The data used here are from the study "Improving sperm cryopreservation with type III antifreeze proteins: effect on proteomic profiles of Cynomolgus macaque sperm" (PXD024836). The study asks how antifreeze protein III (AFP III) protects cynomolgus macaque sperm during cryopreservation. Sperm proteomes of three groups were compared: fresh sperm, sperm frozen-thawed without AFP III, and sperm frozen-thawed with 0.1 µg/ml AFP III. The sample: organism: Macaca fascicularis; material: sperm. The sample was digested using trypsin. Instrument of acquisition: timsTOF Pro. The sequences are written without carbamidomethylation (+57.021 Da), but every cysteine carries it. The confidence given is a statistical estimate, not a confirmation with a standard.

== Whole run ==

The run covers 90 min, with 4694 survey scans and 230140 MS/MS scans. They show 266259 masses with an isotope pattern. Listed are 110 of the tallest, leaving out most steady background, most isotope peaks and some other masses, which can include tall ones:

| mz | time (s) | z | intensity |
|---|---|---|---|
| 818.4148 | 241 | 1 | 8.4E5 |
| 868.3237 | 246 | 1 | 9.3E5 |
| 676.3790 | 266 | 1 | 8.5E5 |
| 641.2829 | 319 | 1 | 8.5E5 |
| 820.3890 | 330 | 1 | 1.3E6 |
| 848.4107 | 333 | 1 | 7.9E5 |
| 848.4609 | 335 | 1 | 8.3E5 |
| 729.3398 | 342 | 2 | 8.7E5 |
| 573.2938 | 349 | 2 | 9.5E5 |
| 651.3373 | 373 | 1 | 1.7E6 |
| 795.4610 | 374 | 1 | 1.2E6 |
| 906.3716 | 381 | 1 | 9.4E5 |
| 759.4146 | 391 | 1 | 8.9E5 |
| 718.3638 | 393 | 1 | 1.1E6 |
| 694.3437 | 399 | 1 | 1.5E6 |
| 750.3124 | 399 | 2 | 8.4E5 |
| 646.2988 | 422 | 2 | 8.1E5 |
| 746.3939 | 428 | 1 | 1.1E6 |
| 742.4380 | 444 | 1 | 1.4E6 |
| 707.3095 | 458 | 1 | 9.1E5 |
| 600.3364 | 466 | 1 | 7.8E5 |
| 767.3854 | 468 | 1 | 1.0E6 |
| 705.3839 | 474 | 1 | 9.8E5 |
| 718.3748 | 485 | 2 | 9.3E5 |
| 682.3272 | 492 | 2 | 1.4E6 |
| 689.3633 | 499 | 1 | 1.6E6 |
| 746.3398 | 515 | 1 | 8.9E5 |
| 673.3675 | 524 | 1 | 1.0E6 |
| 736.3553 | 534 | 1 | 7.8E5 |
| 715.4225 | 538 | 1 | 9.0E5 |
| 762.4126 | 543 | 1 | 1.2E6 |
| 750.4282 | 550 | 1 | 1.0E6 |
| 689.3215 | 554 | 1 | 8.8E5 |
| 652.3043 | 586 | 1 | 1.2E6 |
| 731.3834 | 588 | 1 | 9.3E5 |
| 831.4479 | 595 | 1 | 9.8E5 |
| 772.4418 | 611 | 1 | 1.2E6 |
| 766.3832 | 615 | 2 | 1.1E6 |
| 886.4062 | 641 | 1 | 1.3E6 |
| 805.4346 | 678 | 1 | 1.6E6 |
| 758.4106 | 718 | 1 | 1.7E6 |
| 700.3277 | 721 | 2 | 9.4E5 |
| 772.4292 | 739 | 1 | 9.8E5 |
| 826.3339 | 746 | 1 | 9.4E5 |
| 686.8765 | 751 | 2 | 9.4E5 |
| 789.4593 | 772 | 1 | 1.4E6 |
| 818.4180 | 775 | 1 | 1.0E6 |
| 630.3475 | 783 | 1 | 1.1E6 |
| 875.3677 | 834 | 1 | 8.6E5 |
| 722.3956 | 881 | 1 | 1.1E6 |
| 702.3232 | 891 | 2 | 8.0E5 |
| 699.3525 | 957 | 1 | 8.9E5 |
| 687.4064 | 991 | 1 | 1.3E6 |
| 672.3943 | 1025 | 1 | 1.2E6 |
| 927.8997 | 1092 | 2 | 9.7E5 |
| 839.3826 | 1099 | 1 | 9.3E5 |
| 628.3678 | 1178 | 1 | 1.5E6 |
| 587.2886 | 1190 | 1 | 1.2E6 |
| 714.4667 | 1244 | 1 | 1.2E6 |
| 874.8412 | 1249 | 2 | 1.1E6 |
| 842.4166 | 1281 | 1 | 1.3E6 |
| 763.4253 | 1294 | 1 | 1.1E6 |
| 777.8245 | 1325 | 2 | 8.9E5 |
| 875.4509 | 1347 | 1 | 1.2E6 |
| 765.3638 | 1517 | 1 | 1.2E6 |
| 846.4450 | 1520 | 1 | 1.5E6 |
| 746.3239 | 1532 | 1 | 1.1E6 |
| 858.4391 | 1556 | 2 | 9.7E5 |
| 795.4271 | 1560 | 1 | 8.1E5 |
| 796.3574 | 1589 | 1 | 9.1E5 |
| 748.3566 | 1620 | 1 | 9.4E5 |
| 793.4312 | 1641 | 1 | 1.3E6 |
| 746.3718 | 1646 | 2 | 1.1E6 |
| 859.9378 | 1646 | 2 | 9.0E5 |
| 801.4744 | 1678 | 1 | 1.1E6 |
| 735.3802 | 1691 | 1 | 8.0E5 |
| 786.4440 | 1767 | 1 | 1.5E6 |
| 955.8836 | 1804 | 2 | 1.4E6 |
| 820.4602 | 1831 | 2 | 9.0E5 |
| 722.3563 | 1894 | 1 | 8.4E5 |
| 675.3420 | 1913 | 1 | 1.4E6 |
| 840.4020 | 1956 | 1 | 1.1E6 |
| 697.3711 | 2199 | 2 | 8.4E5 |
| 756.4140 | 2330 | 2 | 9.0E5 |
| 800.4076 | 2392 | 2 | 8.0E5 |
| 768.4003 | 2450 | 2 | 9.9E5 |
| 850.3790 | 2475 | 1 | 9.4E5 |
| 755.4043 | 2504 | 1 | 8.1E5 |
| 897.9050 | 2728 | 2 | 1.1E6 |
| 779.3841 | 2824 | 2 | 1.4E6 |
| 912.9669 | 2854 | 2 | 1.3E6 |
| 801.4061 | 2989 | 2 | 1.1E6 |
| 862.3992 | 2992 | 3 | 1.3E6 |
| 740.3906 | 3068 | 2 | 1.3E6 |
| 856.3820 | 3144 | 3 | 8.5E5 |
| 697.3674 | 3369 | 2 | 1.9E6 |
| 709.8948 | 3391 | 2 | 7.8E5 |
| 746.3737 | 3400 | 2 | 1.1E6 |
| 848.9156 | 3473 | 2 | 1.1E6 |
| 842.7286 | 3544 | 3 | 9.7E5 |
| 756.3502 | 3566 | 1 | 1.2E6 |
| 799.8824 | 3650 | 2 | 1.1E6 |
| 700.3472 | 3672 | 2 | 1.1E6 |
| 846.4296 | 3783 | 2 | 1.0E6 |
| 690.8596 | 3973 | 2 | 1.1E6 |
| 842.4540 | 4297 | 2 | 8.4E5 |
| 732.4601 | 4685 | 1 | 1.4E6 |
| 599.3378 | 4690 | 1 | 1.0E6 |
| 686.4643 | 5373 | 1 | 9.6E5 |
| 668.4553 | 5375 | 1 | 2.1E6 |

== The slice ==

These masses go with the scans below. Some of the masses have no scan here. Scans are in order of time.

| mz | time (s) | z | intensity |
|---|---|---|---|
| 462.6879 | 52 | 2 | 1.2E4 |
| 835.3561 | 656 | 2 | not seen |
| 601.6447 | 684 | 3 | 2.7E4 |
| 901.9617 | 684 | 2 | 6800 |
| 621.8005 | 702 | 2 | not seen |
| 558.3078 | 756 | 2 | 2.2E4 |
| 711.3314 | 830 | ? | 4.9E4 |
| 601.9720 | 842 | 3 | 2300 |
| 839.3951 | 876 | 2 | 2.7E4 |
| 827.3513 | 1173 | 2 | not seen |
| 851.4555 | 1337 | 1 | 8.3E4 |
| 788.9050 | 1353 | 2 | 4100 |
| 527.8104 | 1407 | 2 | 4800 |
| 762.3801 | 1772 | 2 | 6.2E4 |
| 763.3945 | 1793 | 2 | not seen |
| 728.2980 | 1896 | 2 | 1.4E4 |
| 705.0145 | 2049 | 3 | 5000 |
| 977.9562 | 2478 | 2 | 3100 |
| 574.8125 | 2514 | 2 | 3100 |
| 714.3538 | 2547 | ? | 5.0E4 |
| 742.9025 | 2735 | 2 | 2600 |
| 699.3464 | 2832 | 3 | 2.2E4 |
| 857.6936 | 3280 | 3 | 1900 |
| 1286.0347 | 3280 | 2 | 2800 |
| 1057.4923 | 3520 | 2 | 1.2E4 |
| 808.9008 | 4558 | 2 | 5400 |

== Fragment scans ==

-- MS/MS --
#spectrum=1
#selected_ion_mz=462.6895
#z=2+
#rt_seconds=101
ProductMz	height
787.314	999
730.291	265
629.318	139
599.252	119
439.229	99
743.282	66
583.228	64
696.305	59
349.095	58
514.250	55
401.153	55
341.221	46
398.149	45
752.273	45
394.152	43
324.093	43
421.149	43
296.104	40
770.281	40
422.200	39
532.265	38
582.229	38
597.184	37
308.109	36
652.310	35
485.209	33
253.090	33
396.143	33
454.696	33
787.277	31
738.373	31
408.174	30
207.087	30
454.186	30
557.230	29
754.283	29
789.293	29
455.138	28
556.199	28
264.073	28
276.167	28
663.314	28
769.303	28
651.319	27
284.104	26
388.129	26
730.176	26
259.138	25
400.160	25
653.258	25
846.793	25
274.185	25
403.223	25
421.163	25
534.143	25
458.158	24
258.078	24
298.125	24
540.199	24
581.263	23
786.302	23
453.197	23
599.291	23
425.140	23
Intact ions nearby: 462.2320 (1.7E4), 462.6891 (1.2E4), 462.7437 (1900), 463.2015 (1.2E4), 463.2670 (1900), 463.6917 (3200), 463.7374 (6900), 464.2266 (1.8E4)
Annotation: y2 +TR (276.167) | y3 +Y (439.229) | y4 +C (599.252) | y5 +M (730.291) | y6 +G (787.314) | y2-NH3 (259.138) | y3-NH3 (422.200) | y4-NH3 (582.229) | y6-H2O (769.303) | y6-NH3 (770.281) | b3-H2O (308.109) | a3 (298.125) | int. GMC (349.095) | int. MCY (455.138)
Proposed sequence: HGMCYTR
Probability correct: 0.99

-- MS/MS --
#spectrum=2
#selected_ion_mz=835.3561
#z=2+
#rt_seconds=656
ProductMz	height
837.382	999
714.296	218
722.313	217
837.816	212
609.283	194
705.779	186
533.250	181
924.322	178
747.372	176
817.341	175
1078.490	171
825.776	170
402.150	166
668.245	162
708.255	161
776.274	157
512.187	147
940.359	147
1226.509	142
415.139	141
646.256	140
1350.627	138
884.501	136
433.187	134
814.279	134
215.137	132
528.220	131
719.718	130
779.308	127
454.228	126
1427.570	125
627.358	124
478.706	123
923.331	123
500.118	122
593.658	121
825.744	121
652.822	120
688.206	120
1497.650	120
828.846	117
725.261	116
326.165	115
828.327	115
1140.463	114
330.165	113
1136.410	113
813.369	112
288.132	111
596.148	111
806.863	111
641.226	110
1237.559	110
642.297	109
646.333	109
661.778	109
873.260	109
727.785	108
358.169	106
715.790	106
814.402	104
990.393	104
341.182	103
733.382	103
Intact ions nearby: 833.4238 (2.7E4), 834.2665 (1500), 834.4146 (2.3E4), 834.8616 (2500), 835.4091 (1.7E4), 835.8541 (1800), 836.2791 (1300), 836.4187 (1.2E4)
Annotation: y4 (533.250) | y5 +L (646.333) | y9 (1078.490) | y12 +SDM[+15.9949] (1427.570) | y12++ (714.296) | b3 +LES (330.165) | b8 (923.331) | y11-H2O++ (661.778) | y12-NH3++ (705.779) | b7-H2O (776.274) | a2 (215.137)
Proposed sequence: LESDM[+15.9949]DSETLEEQK
Probability correct: 0.90

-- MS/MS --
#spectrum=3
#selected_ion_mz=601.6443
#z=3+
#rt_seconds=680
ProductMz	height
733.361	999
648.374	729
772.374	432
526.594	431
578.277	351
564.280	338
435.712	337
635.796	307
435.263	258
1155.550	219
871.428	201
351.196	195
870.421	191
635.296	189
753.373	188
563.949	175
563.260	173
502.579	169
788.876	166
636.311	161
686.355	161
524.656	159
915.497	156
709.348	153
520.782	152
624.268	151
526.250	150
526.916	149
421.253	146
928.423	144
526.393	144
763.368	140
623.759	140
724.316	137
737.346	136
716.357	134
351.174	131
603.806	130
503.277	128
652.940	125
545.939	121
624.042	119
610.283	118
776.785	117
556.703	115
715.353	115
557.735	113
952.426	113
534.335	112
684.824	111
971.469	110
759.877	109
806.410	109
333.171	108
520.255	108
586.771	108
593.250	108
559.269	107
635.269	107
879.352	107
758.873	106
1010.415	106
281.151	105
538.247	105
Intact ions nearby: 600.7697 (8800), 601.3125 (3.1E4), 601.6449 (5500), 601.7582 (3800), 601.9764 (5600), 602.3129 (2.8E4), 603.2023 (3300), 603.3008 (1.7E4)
Annotation: y4 (503.277) | y6 +TE (733.361) | y7 +H (870.421) | y7++ (435.712) | y8 +T (971.469) | y10 +PS (1155.550) | y10++ (578.277) | y11++ +N (635.296) | y12++ +V (684.824) | y13++ +H (753.373) | y13+++ (502.579) | y14++ +A (788.876) | y15+++ +L (563.949) | b4 (435.263) | b5 +V (534.335) | b6 +N (648.374) | b14++ (772.374) | y6-H2O (715.353) | b9-H2O (915.497) | b14-H2O++ (763.368) | int. HVN (351.174) | int. LAHV (421.253) | y15+++ isotope (564.280) | y7 isotope (871.428)
Proposed sequence: LLAHVNPSTHTENELK
Probability correct: 0.99

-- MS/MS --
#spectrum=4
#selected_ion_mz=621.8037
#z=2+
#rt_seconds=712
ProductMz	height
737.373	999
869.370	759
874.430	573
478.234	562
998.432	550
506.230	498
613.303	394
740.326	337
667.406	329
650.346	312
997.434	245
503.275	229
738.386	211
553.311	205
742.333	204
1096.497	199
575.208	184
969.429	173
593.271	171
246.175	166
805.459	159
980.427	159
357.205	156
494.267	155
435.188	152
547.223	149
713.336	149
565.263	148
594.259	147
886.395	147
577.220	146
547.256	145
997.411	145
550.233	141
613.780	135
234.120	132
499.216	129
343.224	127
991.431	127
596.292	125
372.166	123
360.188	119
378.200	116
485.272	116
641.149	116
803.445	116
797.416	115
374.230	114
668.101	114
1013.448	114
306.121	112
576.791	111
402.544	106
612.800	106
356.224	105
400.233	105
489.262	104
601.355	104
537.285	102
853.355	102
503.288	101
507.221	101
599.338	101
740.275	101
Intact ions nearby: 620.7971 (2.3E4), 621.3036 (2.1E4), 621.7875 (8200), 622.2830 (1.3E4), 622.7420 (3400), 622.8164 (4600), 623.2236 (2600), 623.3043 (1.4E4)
Annotation: y2 +VK (246.175) | y3 +Q (374.230) | y4 +E (503.288) | y5 +F (650.346) | y6 +S (737.373) | y7 +H (874.430) | y8++ +L (494.267) | b5 (506.230) | b6 +S (593.271) | b7 +F (740.326) | b8 +E (869.370) | b8++ (435.188) | b9 +Q (997.434) | b9++ (499.216) | b10 +V (1096.497) | y3-H2O (356.224) | y3-NH3 (357.205) | y4-H2O (485.272) | y6-H2O++ (360.188) | a5 (478.234) | a6 (565.263) | a9 (969.429) | precursor-H2O++ (612.800) | int. HSF (372.166)
Proposed sequence: [-18.0106]-ESGLHSFEQVK
Probability correct: 0.70

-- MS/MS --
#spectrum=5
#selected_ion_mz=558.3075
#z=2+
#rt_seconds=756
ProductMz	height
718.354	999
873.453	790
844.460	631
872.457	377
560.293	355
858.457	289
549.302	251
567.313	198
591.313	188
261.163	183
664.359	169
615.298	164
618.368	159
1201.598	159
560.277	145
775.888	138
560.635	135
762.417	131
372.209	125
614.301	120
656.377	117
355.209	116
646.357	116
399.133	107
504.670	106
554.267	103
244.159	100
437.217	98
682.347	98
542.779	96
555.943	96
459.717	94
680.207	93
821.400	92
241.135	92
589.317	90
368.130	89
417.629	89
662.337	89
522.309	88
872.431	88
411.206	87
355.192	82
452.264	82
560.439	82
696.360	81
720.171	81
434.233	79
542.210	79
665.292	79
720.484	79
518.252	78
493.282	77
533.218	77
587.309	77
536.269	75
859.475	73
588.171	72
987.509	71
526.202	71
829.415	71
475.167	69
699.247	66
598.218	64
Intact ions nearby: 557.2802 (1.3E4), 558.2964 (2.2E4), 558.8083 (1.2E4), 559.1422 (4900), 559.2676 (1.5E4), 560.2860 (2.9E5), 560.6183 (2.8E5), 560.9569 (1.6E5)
Annotation: y2 +PK (244.159) | y5 +PPE (567.313) | y6 +P (664.359) | y8 +PP (858.457) | b3 +TRP (355.209) | b4 +P (452.264) | b6 +PP (646.357) | b7++ +P (372.209) | b8 +E (872.457) | y3-H2O (355.192) | a6 (618.368) | a8 (844.460) | precursor-H2O++ (549.302)
Proposed sequence: TRPPPPPEPK
Probability correct: 0.99

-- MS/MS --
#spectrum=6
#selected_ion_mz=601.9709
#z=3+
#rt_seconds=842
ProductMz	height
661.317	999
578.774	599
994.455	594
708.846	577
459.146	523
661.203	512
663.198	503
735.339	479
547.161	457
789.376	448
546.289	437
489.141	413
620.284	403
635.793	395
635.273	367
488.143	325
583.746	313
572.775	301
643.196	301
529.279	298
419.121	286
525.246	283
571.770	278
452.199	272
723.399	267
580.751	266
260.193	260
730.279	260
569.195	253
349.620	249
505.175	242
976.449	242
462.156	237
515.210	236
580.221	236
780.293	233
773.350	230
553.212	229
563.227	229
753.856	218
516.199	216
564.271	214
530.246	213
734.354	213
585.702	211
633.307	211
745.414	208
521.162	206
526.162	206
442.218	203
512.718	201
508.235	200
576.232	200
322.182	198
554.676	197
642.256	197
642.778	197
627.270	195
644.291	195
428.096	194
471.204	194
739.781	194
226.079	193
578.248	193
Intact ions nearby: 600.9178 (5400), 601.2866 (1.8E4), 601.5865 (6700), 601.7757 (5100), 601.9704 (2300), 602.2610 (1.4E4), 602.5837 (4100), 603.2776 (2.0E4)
Compared with scan 3, the neutral mass is about 0.98 Da heavier. Moved by the same mass, divided by the ion's charge: scan 3's y6 to 734.354, y10++ to 578.774, y11++ to 635.793, y13++ to 753.856, y14++ to 789.376.
Annotation: y2 +LK (260.193) | y5 +EN[+0.9840]E (633.307) | y6 +T (734.354) | y9++ +STH (530.246) | y10++ +P (578.774) | y11++ +N (635.793) | y13++ +HV (753.856) | y14++ +A (789.376)
Proposed sequence: LLAHVNPSTHTEN[+0.9840]ELK
Probability correct: 0.70

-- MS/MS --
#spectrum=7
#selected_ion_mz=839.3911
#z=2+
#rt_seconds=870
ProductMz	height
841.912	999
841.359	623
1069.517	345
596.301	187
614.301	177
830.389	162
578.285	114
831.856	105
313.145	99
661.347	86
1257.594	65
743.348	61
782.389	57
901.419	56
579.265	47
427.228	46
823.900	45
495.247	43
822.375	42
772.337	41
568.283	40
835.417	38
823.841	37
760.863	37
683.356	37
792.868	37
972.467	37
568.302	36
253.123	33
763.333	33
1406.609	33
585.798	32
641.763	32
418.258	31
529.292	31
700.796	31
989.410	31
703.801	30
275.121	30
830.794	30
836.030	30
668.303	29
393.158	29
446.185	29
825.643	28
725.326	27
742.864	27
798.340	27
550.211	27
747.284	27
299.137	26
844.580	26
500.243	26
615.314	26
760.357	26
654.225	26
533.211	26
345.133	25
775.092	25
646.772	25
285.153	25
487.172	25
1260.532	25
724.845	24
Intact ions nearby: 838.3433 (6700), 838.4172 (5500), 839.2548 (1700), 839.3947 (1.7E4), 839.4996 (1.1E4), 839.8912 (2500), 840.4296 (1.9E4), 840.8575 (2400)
Annotation: y4 (418.258) | y6 +DQ (661.347) | y13++ (724.845) | y14++ +A (760.357) | b6 (533.211) | b12 (1260.532) | y5-NH3 (529.292) | b4-H2O (299.137) | precursor-H2O++ (830.389) | y14++ isotope (760.863)
Proposed sequence: SAASTDQQDIDQASLK
Probability correct: 0.65

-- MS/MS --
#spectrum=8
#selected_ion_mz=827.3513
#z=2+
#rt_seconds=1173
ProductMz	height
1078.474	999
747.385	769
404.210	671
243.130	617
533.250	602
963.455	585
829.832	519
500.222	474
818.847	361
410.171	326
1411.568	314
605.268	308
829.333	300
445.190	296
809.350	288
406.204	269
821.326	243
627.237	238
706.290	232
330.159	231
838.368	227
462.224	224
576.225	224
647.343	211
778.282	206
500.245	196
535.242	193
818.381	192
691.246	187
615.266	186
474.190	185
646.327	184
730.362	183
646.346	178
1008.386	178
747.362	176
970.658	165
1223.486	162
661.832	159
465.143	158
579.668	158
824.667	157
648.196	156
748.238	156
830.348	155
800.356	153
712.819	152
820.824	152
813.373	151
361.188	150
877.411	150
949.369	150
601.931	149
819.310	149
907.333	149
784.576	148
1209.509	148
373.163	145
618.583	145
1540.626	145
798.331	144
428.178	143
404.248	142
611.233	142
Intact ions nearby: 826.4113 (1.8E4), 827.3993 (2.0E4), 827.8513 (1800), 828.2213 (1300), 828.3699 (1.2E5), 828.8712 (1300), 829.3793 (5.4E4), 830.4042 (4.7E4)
Relative to scan 2, the neutral mass is about 16.01 Da lighter. Recurring here: scan 2's b3, y4, y5 and y9. Shifted by that mass, divided by the ion's charge: that scan's b8 to 907.333, y12 to 1411.568, y12++ to 706.290.
Annotation: y3 +EQK (404.210) | y4 +E (533.250) | y5 +L (646.346) | y6 +T (747.385) | y8 +SE (963.455) | y9 +D (1078.474) | y10 +M (1209.509) | y10++ (605.268) | y12 +SD (1411.568) | y12++ (706.290) | y13 +E (1540.626) | b2 +LE (243.130) | b3 +S (330.159) | b4 +D (445.190) | b5 +M (576.225) | b6 +D (691.246) | b7 +S (778.282) | b8 +E (907.333) | b9 +T (1008.386) | y6-NH3 (730.362) | precursor-NH3++ (818.847)
Proposed sequence: LESDMDSETLEEQK
Probability correct: 0.99

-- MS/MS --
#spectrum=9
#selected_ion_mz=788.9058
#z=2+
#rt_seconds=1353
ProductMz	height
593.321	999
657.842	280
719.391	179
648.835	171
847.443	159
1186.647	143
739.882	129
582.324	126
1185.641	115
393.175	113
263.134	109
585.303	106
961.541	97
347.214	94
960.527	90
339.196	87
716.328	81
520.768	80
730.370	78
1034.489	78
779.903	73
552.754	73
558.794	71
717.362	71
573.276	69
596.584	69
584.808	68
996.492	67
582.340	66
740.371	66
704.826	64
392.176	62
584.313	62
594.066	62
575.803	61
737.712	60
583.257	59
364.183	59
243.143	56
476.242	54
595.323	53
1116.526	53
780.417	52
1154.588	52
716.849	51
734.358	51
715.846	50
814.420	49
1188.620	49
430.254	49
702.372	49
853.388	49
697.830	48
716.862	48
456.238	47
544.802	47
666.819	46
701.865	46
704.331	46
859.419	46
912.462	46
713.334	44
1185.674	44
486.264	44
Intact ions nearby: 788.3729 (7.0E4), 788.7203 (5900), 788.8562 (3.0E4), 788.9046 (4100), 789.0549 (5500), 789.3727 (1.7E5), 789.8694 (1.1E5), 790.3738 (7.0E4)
Annotation: y5 (582.324) | y6 +H (719.391) | y7 +Q (847.443) | y8 +L (960.527) | y9++ +Q (544.802) | y10 +P (1185.641) | y10++ (593.321) | y11++ +E (657.842) | b2 +VY (263.134) | b3 +E (392.176) | b6 +PQL (730.370) | b12++ (715.846) | y6-NH3 (702.372) | y10-NH3++ (584.808) | y11-H2O++ (648.835) | b6-NH3 (713.334) | a3 (364.183) | precursor-H2O++ (779.903) | int. PQL (339.196) | y10 isotope (1186.647)
Proposed sequence: VYEPQLQHHVAQK
Probability correct: 0.99

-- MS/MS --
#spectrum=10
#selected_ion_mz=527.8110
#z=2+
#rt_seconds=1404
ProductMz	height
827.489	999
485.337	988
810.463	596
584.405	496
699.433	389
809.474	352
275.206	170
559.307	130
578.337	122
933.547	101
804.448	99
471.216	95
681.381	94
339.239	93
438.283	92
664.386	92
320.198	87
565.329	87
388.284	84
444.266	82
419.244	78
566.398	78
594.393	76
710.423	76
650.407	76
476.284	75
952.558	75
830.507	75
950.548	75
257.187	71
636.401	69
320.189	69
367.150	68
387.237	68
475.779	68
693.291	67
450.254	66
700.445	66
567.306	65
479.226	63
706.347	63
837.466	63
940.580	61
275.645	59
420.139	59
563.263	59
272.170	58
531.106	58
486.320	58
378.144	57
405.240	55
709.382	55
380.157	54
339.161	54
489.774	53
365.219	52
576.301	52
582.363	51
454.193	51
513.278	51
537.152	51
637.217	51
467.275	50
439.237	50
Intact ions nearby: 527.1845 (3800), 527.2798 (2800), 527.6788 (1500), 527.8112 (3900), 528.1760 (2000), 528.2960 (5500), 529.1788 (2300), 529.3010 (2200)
Annotation: y2 +KK (275.206) | y3 +L (388.284) | y4 +P (485.337) | y5 +V (584.405) | y6 +D (699.433) | y7 +Q (827.489) | y8 +I (940.580) | b4 (471.216) | y7-H2O (809.474) | y7-NH3 (810.463) | y7-H2O++ (405.240) | b3-NH3 (339.161) | b4-NH3 (454.193)
Proposed sequence: NIQDVPLKK
Probability correct: 0.99

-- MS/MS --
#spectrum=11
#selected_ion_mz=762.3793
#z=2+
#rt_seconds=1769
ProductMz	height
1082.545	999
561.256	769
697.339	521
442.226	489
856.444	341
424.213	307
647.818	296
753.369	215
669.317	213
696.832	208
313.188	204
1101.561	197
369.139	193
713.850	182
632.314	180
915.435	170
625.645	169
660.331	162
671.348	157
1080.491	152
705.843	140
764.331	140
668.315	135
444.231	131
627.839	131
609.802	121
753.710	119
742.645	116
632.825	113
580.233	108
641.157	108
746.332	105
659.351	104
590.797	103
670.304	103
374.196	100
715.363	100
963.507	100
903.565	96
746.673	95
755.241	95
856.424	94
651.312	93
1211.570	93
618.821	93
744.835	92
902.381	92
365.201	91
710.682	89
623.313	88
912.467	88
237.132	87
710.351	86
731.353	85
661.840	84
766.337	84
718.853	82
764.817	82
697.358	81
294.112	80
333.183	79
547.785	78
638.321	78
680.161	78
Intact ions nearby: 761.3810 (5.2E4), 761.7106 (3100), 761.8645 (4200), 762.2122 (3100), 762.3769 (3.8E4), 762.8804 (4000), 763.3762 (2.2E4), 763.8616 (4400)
Annotation: y3 +YEI (424.213) | y4 +H (561.256) | y5 +V (660.331) | y7 +PV (856.444) | y9 +PE (1082.545) | y10 +E (1211.570) | y12++ +SK (713.850) | b3 +PSK (313.188) | b4 +E (442.226) | b6 +PE (668.315) | b9 +PVV (963.507) | b11++ +HY (632.314) | b12++ +E (696.832) | y11-NH3++ (661.840) | b11-H2O++ (623.313) | precursor-H2O++ (753.369)
Proposed sequence: PSKEPEPVVHYEI
Probability correct: 0.99

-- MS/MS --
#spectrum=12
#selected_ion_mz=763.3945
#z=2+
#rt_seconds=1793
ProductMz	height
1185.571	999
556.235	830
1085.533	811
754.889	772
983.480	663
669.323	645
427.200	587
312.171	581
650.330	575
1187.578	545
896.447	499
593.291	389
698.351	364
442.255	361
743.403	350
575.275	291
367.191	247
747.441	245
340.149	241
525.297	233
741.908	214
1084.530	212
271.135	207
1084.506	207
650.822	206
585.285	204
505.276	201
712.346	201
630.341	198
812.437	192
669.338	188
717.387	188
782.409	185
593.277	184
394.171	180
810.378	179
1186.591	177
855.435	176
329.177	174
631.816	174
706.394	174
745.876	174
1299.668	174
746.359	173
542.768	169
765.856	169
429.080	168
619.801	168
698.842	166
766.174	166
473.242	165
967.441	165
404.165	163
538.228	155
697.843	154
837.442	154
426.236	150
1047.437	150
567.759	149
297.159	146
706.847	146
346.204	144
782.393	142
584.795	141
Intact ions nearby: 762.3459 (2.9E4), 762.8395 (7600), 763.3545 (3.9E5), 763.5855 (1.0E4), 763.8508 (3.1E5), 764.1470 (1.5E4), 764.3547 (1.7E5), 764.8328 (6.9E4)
Annotation: y2 +HR (312.171) | y3 +D (427.200) | y5 +IE (669.323) | y6 +L (782.409) | y7 +N (896.447) | y8 +S (983.480) | y9 +T (1084.530) | y9++ (542.768) | y10 +T (1185.571) | y10++ (593.291) | y12++ +NI (706.847) | b6 (630.341) | y4-H2O (538.228) | y12-H2O++ (697.843) | b5-H2O (525.297) | precursor-NH3++ (754.889) | int. NIT (329.177)
Proposed sequence: LNITTSNLIEDHR
Probability correct: 0.99

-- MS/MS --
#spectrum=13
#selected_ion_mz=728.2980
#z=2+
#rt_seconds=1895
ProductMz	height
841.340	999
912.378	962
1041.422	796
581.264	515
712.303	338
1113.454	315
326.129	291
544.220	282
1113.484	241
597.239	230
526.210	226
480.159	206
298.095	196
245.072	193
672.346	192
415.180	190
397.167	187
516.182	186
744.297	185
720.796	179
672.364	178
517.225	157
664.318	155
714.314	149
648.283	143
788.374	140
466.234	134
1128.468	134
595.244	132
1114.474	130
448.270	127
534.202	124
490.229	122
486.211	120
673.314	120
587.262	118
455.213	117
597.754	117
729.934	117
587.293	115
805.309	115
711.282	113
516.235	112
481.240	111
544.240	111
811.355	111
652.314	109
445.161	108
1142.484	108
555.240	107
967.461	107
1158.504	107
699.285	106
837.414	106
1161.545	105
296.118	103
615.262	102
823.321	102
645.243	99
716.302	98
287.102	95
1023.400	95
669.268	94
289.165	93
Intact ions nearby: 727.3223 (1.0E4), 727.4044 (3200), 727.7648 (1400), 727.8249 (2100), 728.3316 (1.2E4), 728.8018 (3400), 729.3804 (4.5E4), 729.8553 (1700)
Annotation: y4 (466.234) | y5 +D (581.264) | y6 +M (712.303) | y7 +E (841.340) | y8 +A (912.378) | y9 +E (1041.422) | b2 +ED (245.072) | b4 +VA (415.180) | b5 +E (544.220) | b6 +A (615.262) | b7 +E (744.297) | y7-H2O (823.321) | y9-H2O (1023.400) | y11-NH3++ (597.754) | b3-H2O (326.129) | b4-H2O (397.167) | b5-H2O (526.210) | b6-H2O (597.239) | a6 (587.262) | a7 (716.302)
Proposed sequence: EDVAEAEMDGFSR
Probability correct: 0.99

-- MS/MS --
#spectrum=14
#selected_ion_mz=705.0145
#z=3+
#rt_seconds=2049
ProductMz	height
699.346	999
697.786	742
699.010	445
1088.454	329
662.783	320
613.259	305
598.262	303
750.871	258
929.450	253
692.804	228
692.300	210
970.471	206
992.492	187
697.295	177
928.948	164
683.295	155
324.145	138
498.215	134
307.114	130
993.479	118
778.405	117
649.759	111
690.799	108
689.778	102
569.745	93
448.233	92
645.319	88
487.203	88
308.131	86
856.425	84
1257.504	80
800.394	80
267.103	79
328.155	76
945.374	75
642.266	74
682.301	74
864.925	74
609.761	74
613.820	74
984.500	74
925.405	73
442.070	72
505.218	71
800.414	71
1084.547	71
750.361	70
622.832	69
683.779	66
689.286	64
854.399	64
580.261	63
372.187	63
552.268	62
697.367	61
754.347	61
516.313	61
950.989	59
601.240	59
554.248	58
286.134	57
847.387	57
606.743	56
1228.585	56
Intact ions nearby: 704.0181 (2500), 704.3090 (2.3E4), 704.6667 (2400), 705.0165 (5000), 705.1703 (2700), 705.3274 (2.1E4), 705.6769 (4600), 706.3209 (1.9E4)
Annotation: y4 (516.313) | y6 +DF (778.405) | y8 +DV (992.492) | y16++ (928.948) | b7 (800.394) | b9 +AL (984.500) | b4-NH3 (498.215) | b8-NH3 (854.399) | b10-H2O++ (552.268) | precursor-H2O+++ (699.010) | precursor-NH3+++ (699.346) | y16++ isotope (929.450)
Proposed sequence: QKEEVGEALHDVDFQQLK
Probability correct: 0.90

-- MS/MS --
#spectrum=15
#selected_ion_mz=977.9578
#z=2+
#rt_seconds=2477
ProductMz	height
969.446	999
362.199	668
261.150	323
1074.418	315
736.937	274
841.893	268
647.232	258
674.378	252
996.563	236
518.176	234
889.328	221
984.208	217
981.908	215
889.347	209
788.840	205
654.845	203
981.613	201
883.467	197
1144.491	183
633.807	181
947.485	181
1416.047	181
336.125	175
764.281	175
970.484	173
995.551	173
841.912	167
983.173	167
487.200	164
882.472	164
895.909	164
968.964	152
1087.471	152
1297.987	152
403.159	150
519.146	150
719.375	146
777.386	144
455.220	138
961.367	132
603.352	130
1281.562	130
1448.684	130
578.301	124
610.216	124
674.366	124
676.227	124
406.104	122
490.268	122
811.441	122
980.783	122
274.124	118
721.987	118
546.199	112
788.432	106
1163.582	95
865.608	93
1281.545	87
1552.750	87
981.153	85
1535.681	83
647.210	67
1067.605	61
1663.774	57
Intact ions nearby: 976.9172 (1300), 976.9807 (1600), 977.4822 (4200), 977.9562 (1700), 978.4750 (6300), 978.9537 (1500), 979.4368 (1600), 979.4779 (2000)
Annotation: y2 +NK (261.150) | y3 +T (362.199) | y4 +Q (490.268) | y5 +L (603.352) | y6 +A (674.378) | y7 +H (811.441) | y8 +A (882.472) | y9 +L (995.551) | y13++ (654.845) | y14++ +E (719.375) | y15 +D (1552.750) | b2 +CI (274.124) | b3 +E (403.159) | b5 +DE (647.232) | b8 +GGQ (889.328) | b11 +ALA (1144.491) | b12 +H (1281.545) | y16-H2O (1663.774) | b15-NH3++ (788.840) | b17-H2O++ (895.909) | precursor-H2O++ (968.964) | precursor-NH3++ (969.446) | int. IEDE (487.200)
Proposed sequence: CIEDEGGQALAHALQTNK
Probability correct: 0.99

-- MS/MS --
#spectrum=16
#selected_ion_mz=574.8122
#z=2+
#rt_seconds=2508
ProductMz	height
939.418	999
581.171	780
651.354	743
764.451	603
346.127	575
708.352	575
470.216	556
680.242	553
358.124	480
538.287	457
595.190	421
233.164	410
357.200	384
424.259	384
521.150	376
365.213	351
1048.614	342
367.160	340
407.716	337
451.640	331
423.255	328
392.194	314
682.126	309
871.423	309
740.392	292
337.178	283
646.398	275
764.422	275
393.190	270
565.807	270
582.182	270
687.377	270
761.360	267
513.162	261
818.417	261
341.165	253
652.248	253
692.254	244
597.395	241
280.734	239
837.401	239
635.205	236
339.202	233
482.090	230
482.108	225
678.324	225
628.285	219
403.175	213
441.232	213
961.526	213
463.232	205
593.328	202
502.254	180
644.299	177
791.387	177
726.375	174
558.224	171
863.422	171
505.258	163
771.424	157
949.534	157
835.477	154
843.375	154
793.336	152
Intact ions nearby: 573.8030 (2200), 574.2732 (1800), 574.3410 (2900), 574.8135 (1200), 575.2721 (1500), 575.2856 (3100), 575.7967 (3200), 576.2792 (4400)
Annotation: y3 +YLK (423.255) | y4 +D (538.287) | y6 +II (764.451) | y7 +A (835.477) | y8 +N (949.534) | b7 (726.375) | b6-H2O (593.328) | b7-H2O (708.352) | b8-H2O (871.423) | precursor-H2O++ (565.807)
Proposed sequence: QANAIIDYLK
Probability correct: 0.90

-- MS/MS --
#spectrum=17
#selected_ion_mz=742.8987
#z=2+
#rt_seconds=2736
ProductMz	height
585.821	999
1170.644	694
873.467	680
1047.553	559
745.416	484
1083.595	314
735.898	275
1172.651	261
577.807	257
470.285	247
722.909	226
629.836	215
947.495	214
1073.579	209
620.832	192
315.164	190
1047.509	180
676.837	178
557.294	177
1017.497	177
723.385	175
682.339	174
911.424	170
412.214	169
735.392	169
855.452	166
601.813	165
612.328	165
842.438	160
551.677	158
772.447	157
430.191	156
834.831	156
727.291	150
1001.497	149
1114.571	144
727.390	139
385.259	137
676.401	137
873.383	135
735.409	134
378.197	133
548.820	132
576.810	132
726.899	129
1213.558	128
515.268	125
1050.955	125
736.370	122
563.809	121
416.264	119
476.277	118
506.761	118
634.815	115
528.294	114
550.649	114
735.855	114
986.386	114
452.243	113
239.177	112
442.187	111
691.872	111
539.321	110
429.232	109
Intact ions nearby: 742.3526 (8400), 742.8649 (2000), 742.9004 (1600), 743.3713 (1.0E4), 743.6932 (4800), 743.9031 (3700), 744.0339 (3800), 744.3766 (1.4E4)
Annotation: y3 +QIR (416.264) | y6 +TLD (745.416) | y7 +Q (873.467) | y9 +SI (1073.579) | y10 +P (1170.644) | y10++ (585.821) | b4 (315.164) | b5 +P (412.214) | b7 +SI (612.328) | y6-H2O (727.390) | y7-H2O (855.452) | y9-H2O++ (528.294) | y10-H2O++ (576.810) | y11-NH3++ (620.832)
Proposed sequence: GGLSPSIQTLDQIR
Probability correct: 0.70

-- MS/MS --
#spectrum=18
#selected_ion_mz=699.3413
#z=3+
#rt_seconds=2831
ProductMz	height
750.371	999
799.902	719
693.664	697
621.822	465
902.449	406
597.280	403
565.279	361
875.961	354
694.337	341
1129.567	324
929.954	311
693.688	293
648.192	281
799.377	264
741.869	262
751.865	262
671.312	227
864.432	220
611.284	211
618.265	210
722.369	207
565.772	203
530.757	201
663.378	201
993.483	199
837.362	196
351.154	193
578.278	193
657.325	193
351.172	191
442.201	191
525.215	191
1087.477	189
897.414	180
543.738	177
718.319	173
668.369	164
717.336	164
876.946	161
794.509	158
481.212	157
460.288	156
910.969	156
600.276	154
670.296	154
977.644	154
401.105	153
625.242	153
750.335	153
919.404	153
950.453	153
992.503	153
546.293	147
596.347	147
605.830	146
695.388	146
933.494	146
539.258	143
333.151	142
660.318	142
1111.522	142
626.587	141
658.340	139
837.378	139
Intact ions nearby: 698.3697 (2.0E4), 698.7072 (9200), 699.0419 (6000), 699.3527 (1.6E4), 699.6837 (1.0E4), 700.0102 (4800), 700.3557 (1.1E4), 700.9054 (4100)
Annotation: y5 (663.378) | y8 +DVD (992.503) | y9 +H (1129.567) | y9++ (565.279) | y10++ +L (621.822) | y13++ +GEA (750.371) | y14++ +V (799.902) | y15++ +E (864.432) | b5 (597.280) | b13++ (717.336) | y13-NH3++ (741.869) | b3-H2O (351.172) | b8-NH3 (837.362) | b9-NH3 (950.453) | b10-NH3 (1087.477) | precursor-NH3+++ (693.664)
Proposed sequence: [-17.0265]-QKEEVGEALHDVDFQQLK
Probability correct: 0.90

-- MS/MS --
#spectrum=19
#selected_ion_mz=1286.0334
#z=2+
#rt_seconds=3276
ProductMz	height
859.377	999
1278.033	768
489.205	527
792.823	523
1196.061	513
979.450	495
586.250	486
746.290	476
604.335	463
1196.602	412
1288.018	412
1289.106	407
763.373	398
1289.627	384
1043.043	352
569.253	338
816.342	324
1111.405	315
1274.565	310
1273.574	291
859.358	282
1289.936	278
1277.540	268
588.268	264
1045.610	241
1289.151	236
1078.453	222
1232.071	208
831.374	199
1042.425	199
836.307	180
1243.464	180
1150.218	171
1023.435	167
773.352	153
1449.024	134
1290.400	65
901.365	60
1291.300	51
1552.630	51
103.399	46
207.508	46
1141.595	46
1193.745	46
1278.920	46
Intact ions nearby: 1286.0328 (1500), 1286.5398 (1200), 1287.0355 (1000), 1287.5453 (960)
Annotation: y6 (763.373) | y8 +TD (979.450) | b4 (489.205) | b6 +PC (746.290) | b7 +I (859.377) | precursor-NH3++ (1277.540) | precursor-NH3++ isotope (1278.033)
Proposed sequence: LCTNPCIYYDEYTDCSLEVR
Probability correct: 0.90

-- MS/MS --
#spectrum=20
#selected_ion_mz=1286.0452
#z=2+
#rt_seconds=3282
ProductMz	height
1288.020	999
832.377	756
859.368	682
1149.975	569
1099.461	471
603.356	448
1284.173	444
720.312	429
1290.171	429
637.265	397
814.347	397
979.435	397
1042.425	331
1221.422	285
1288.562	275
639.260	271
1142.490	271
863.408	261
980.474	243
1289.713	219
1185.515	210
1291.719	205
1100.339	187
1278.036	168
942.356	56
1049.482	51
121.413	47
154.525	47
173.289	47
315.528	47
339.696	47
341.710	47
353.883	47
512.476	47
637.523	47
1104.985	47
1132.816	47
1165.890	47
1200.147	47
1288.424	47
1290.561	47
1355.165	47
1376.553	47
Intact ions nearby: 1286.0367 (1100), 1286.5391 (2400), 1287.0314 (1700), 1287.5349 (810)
Annotation: y5 (603.356) | y8 +TDC (979.435) | b7 (859.368) | b9 +YY (1185.515)
Proposed sequence: LCTNPCIYYDEYTDCSLEVR
Probability correct: 0.60

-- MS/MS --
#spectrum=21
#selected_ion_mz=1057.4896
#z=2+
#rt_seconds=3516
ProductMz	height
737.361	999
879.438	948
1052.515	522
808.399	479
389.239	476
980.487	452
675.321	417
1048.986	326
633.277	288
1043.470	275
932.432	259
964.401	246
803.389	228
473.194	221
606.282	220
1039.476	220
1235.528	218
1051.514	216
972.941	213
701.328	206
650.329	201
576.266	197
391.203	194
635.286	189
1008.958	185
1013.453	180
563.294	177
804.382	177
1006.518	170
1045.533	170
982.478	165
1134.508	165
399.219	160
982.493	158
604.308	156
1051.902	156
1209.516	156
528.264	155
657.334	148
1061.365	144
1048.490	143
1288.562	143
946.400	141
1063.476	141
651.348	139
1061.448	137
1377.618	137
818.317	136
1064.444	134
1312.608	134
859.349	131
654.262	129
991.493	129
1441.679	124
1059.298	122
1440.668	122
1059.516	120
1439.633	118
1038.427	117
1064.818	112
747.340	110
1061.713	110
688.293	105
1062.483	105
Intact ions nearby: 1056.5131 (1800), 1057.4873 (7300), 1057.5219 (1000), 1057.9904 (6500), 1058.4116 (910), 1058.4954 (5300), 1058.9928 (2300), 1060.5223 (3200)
Annotation: y3 +LEK (389.239) | y5 +SS (563.294) | y6 +S (650.329) | y7 +S (737.361) | y8 +A (808.399) | y9 +A (879.438) | y10 +T (980.487) | y11 +A (1051.514) | y14 +QEM (1439.633) | b4 (399.219) | b6 +FE (675.321) | b7 +Q (803.389) | b8 +E (932.432) | b9 +M (1063.476) | b10 +A (1134.508) | b11 +T (1235.528) | b13 +AA (1377.618) | b6-H2O (657.334) | b12-H2O (1288.562) | precursor-H2O++ (1048.490) | precursor-NH3++ (1048.986)
Proposed sequence: VALDFEQEMATAASSSSLEK
Probability correct: 0.99

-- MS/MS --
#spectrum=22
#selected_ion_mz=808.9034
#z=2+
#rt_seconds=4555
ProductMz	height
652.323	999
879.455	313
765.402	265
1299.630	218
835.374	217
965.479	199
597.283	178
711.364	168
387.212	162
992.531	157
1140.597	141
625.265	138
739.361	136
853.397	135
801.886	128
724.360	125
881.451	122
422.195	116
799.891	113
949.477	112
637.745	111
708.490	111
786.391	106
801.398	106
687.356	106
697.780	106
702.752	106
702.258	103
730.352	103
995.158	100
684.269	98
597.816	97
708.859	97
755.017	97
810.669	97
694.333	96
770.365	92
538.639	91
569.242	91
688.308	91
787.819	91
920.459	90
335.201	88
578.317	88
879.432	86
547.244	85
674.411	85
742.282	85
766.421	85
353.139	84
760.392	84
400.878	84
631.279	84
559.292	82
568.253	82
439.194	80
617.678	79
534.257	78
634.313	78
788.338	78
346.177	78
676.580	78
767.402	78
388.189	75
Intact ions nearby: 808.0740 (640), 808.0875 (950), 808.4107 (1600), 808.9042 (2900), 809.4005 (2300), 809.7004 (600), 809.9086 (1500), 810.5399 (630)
Annotation: y6 (652.323) | y7 +L (765.402) | y8 +N (879.455) | y9 +L (992.531) | y11 +CF (1299.630) | b5 (625.265) | b8 +LNL (965.479) | y6-H2O (634.313) | b7-NH3 (835.374) | a5 (597.283) | precursor-H2O++ (799.891) | int. FCFL (568.253)
Proposed sequence: LGFCFLNLPSSFSK
Probability correct: 0.90

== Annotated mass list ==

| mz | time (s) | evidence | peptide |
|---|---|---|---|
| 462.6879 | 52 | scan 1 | HGMCYTR |
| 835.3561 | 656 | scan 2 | LESDM[+15.9949]DSETLEEQK |
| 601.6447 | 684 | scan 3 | LLAHVNPSTHTENELK |
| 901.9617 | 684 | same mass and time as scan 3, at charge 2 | LLAHVNPSTHTENELK |
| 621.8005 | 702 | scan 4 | [-18.0106]-ESGLHSFEQVK (uncertain) |
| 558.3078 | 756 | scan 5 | TRPPPPPEPK |
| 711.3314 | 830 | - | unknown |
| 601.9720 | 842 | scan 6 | LLAHVNPSTHTEN[+0.9840]ELK (uncertain) |
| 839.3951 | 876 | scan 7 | SAASTDQQDIDQASLK (uncertain) |
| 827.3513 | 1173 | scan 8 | LESDMDSETLEEQK |
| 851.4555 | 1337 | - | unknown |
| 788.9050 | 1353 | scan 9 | VYEPQLQHHVAQK |
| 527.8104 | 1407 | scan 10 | NIQDVPLKK |
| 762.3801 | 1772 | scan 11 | PSKEPEPVVHYEI |
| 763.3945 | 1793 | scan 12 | LNITTSNLIEDHR |
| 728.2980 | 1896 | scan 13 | EDVAEAEMDGFSR |
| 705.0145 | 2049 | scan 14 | QKEEVGEALHDVDFQQLK |
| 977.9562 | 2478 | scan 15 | CIEDEGGQALAHALQTNK |
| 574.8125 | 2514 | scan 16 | QANAIIDYLK |
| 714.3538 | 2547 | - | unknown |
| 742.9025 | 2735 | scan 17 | GGLSPSIQTLDQIR (uncertain) |
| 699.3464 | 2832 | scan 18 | [-17.0265]-QKEEVGEALHDVDFQQLK |
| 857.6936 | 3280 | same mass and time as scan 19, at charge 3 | LCTNPCIYYDEYTDCSLEVR |
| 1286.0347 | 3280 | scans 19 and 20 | LCTNPCIYYDEYTDCSLEVR |
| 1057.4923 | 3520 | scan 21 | VALDFEQEMATAASSSSLEK |
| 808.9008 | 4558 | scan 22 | LGFCFLNLPSSFSK |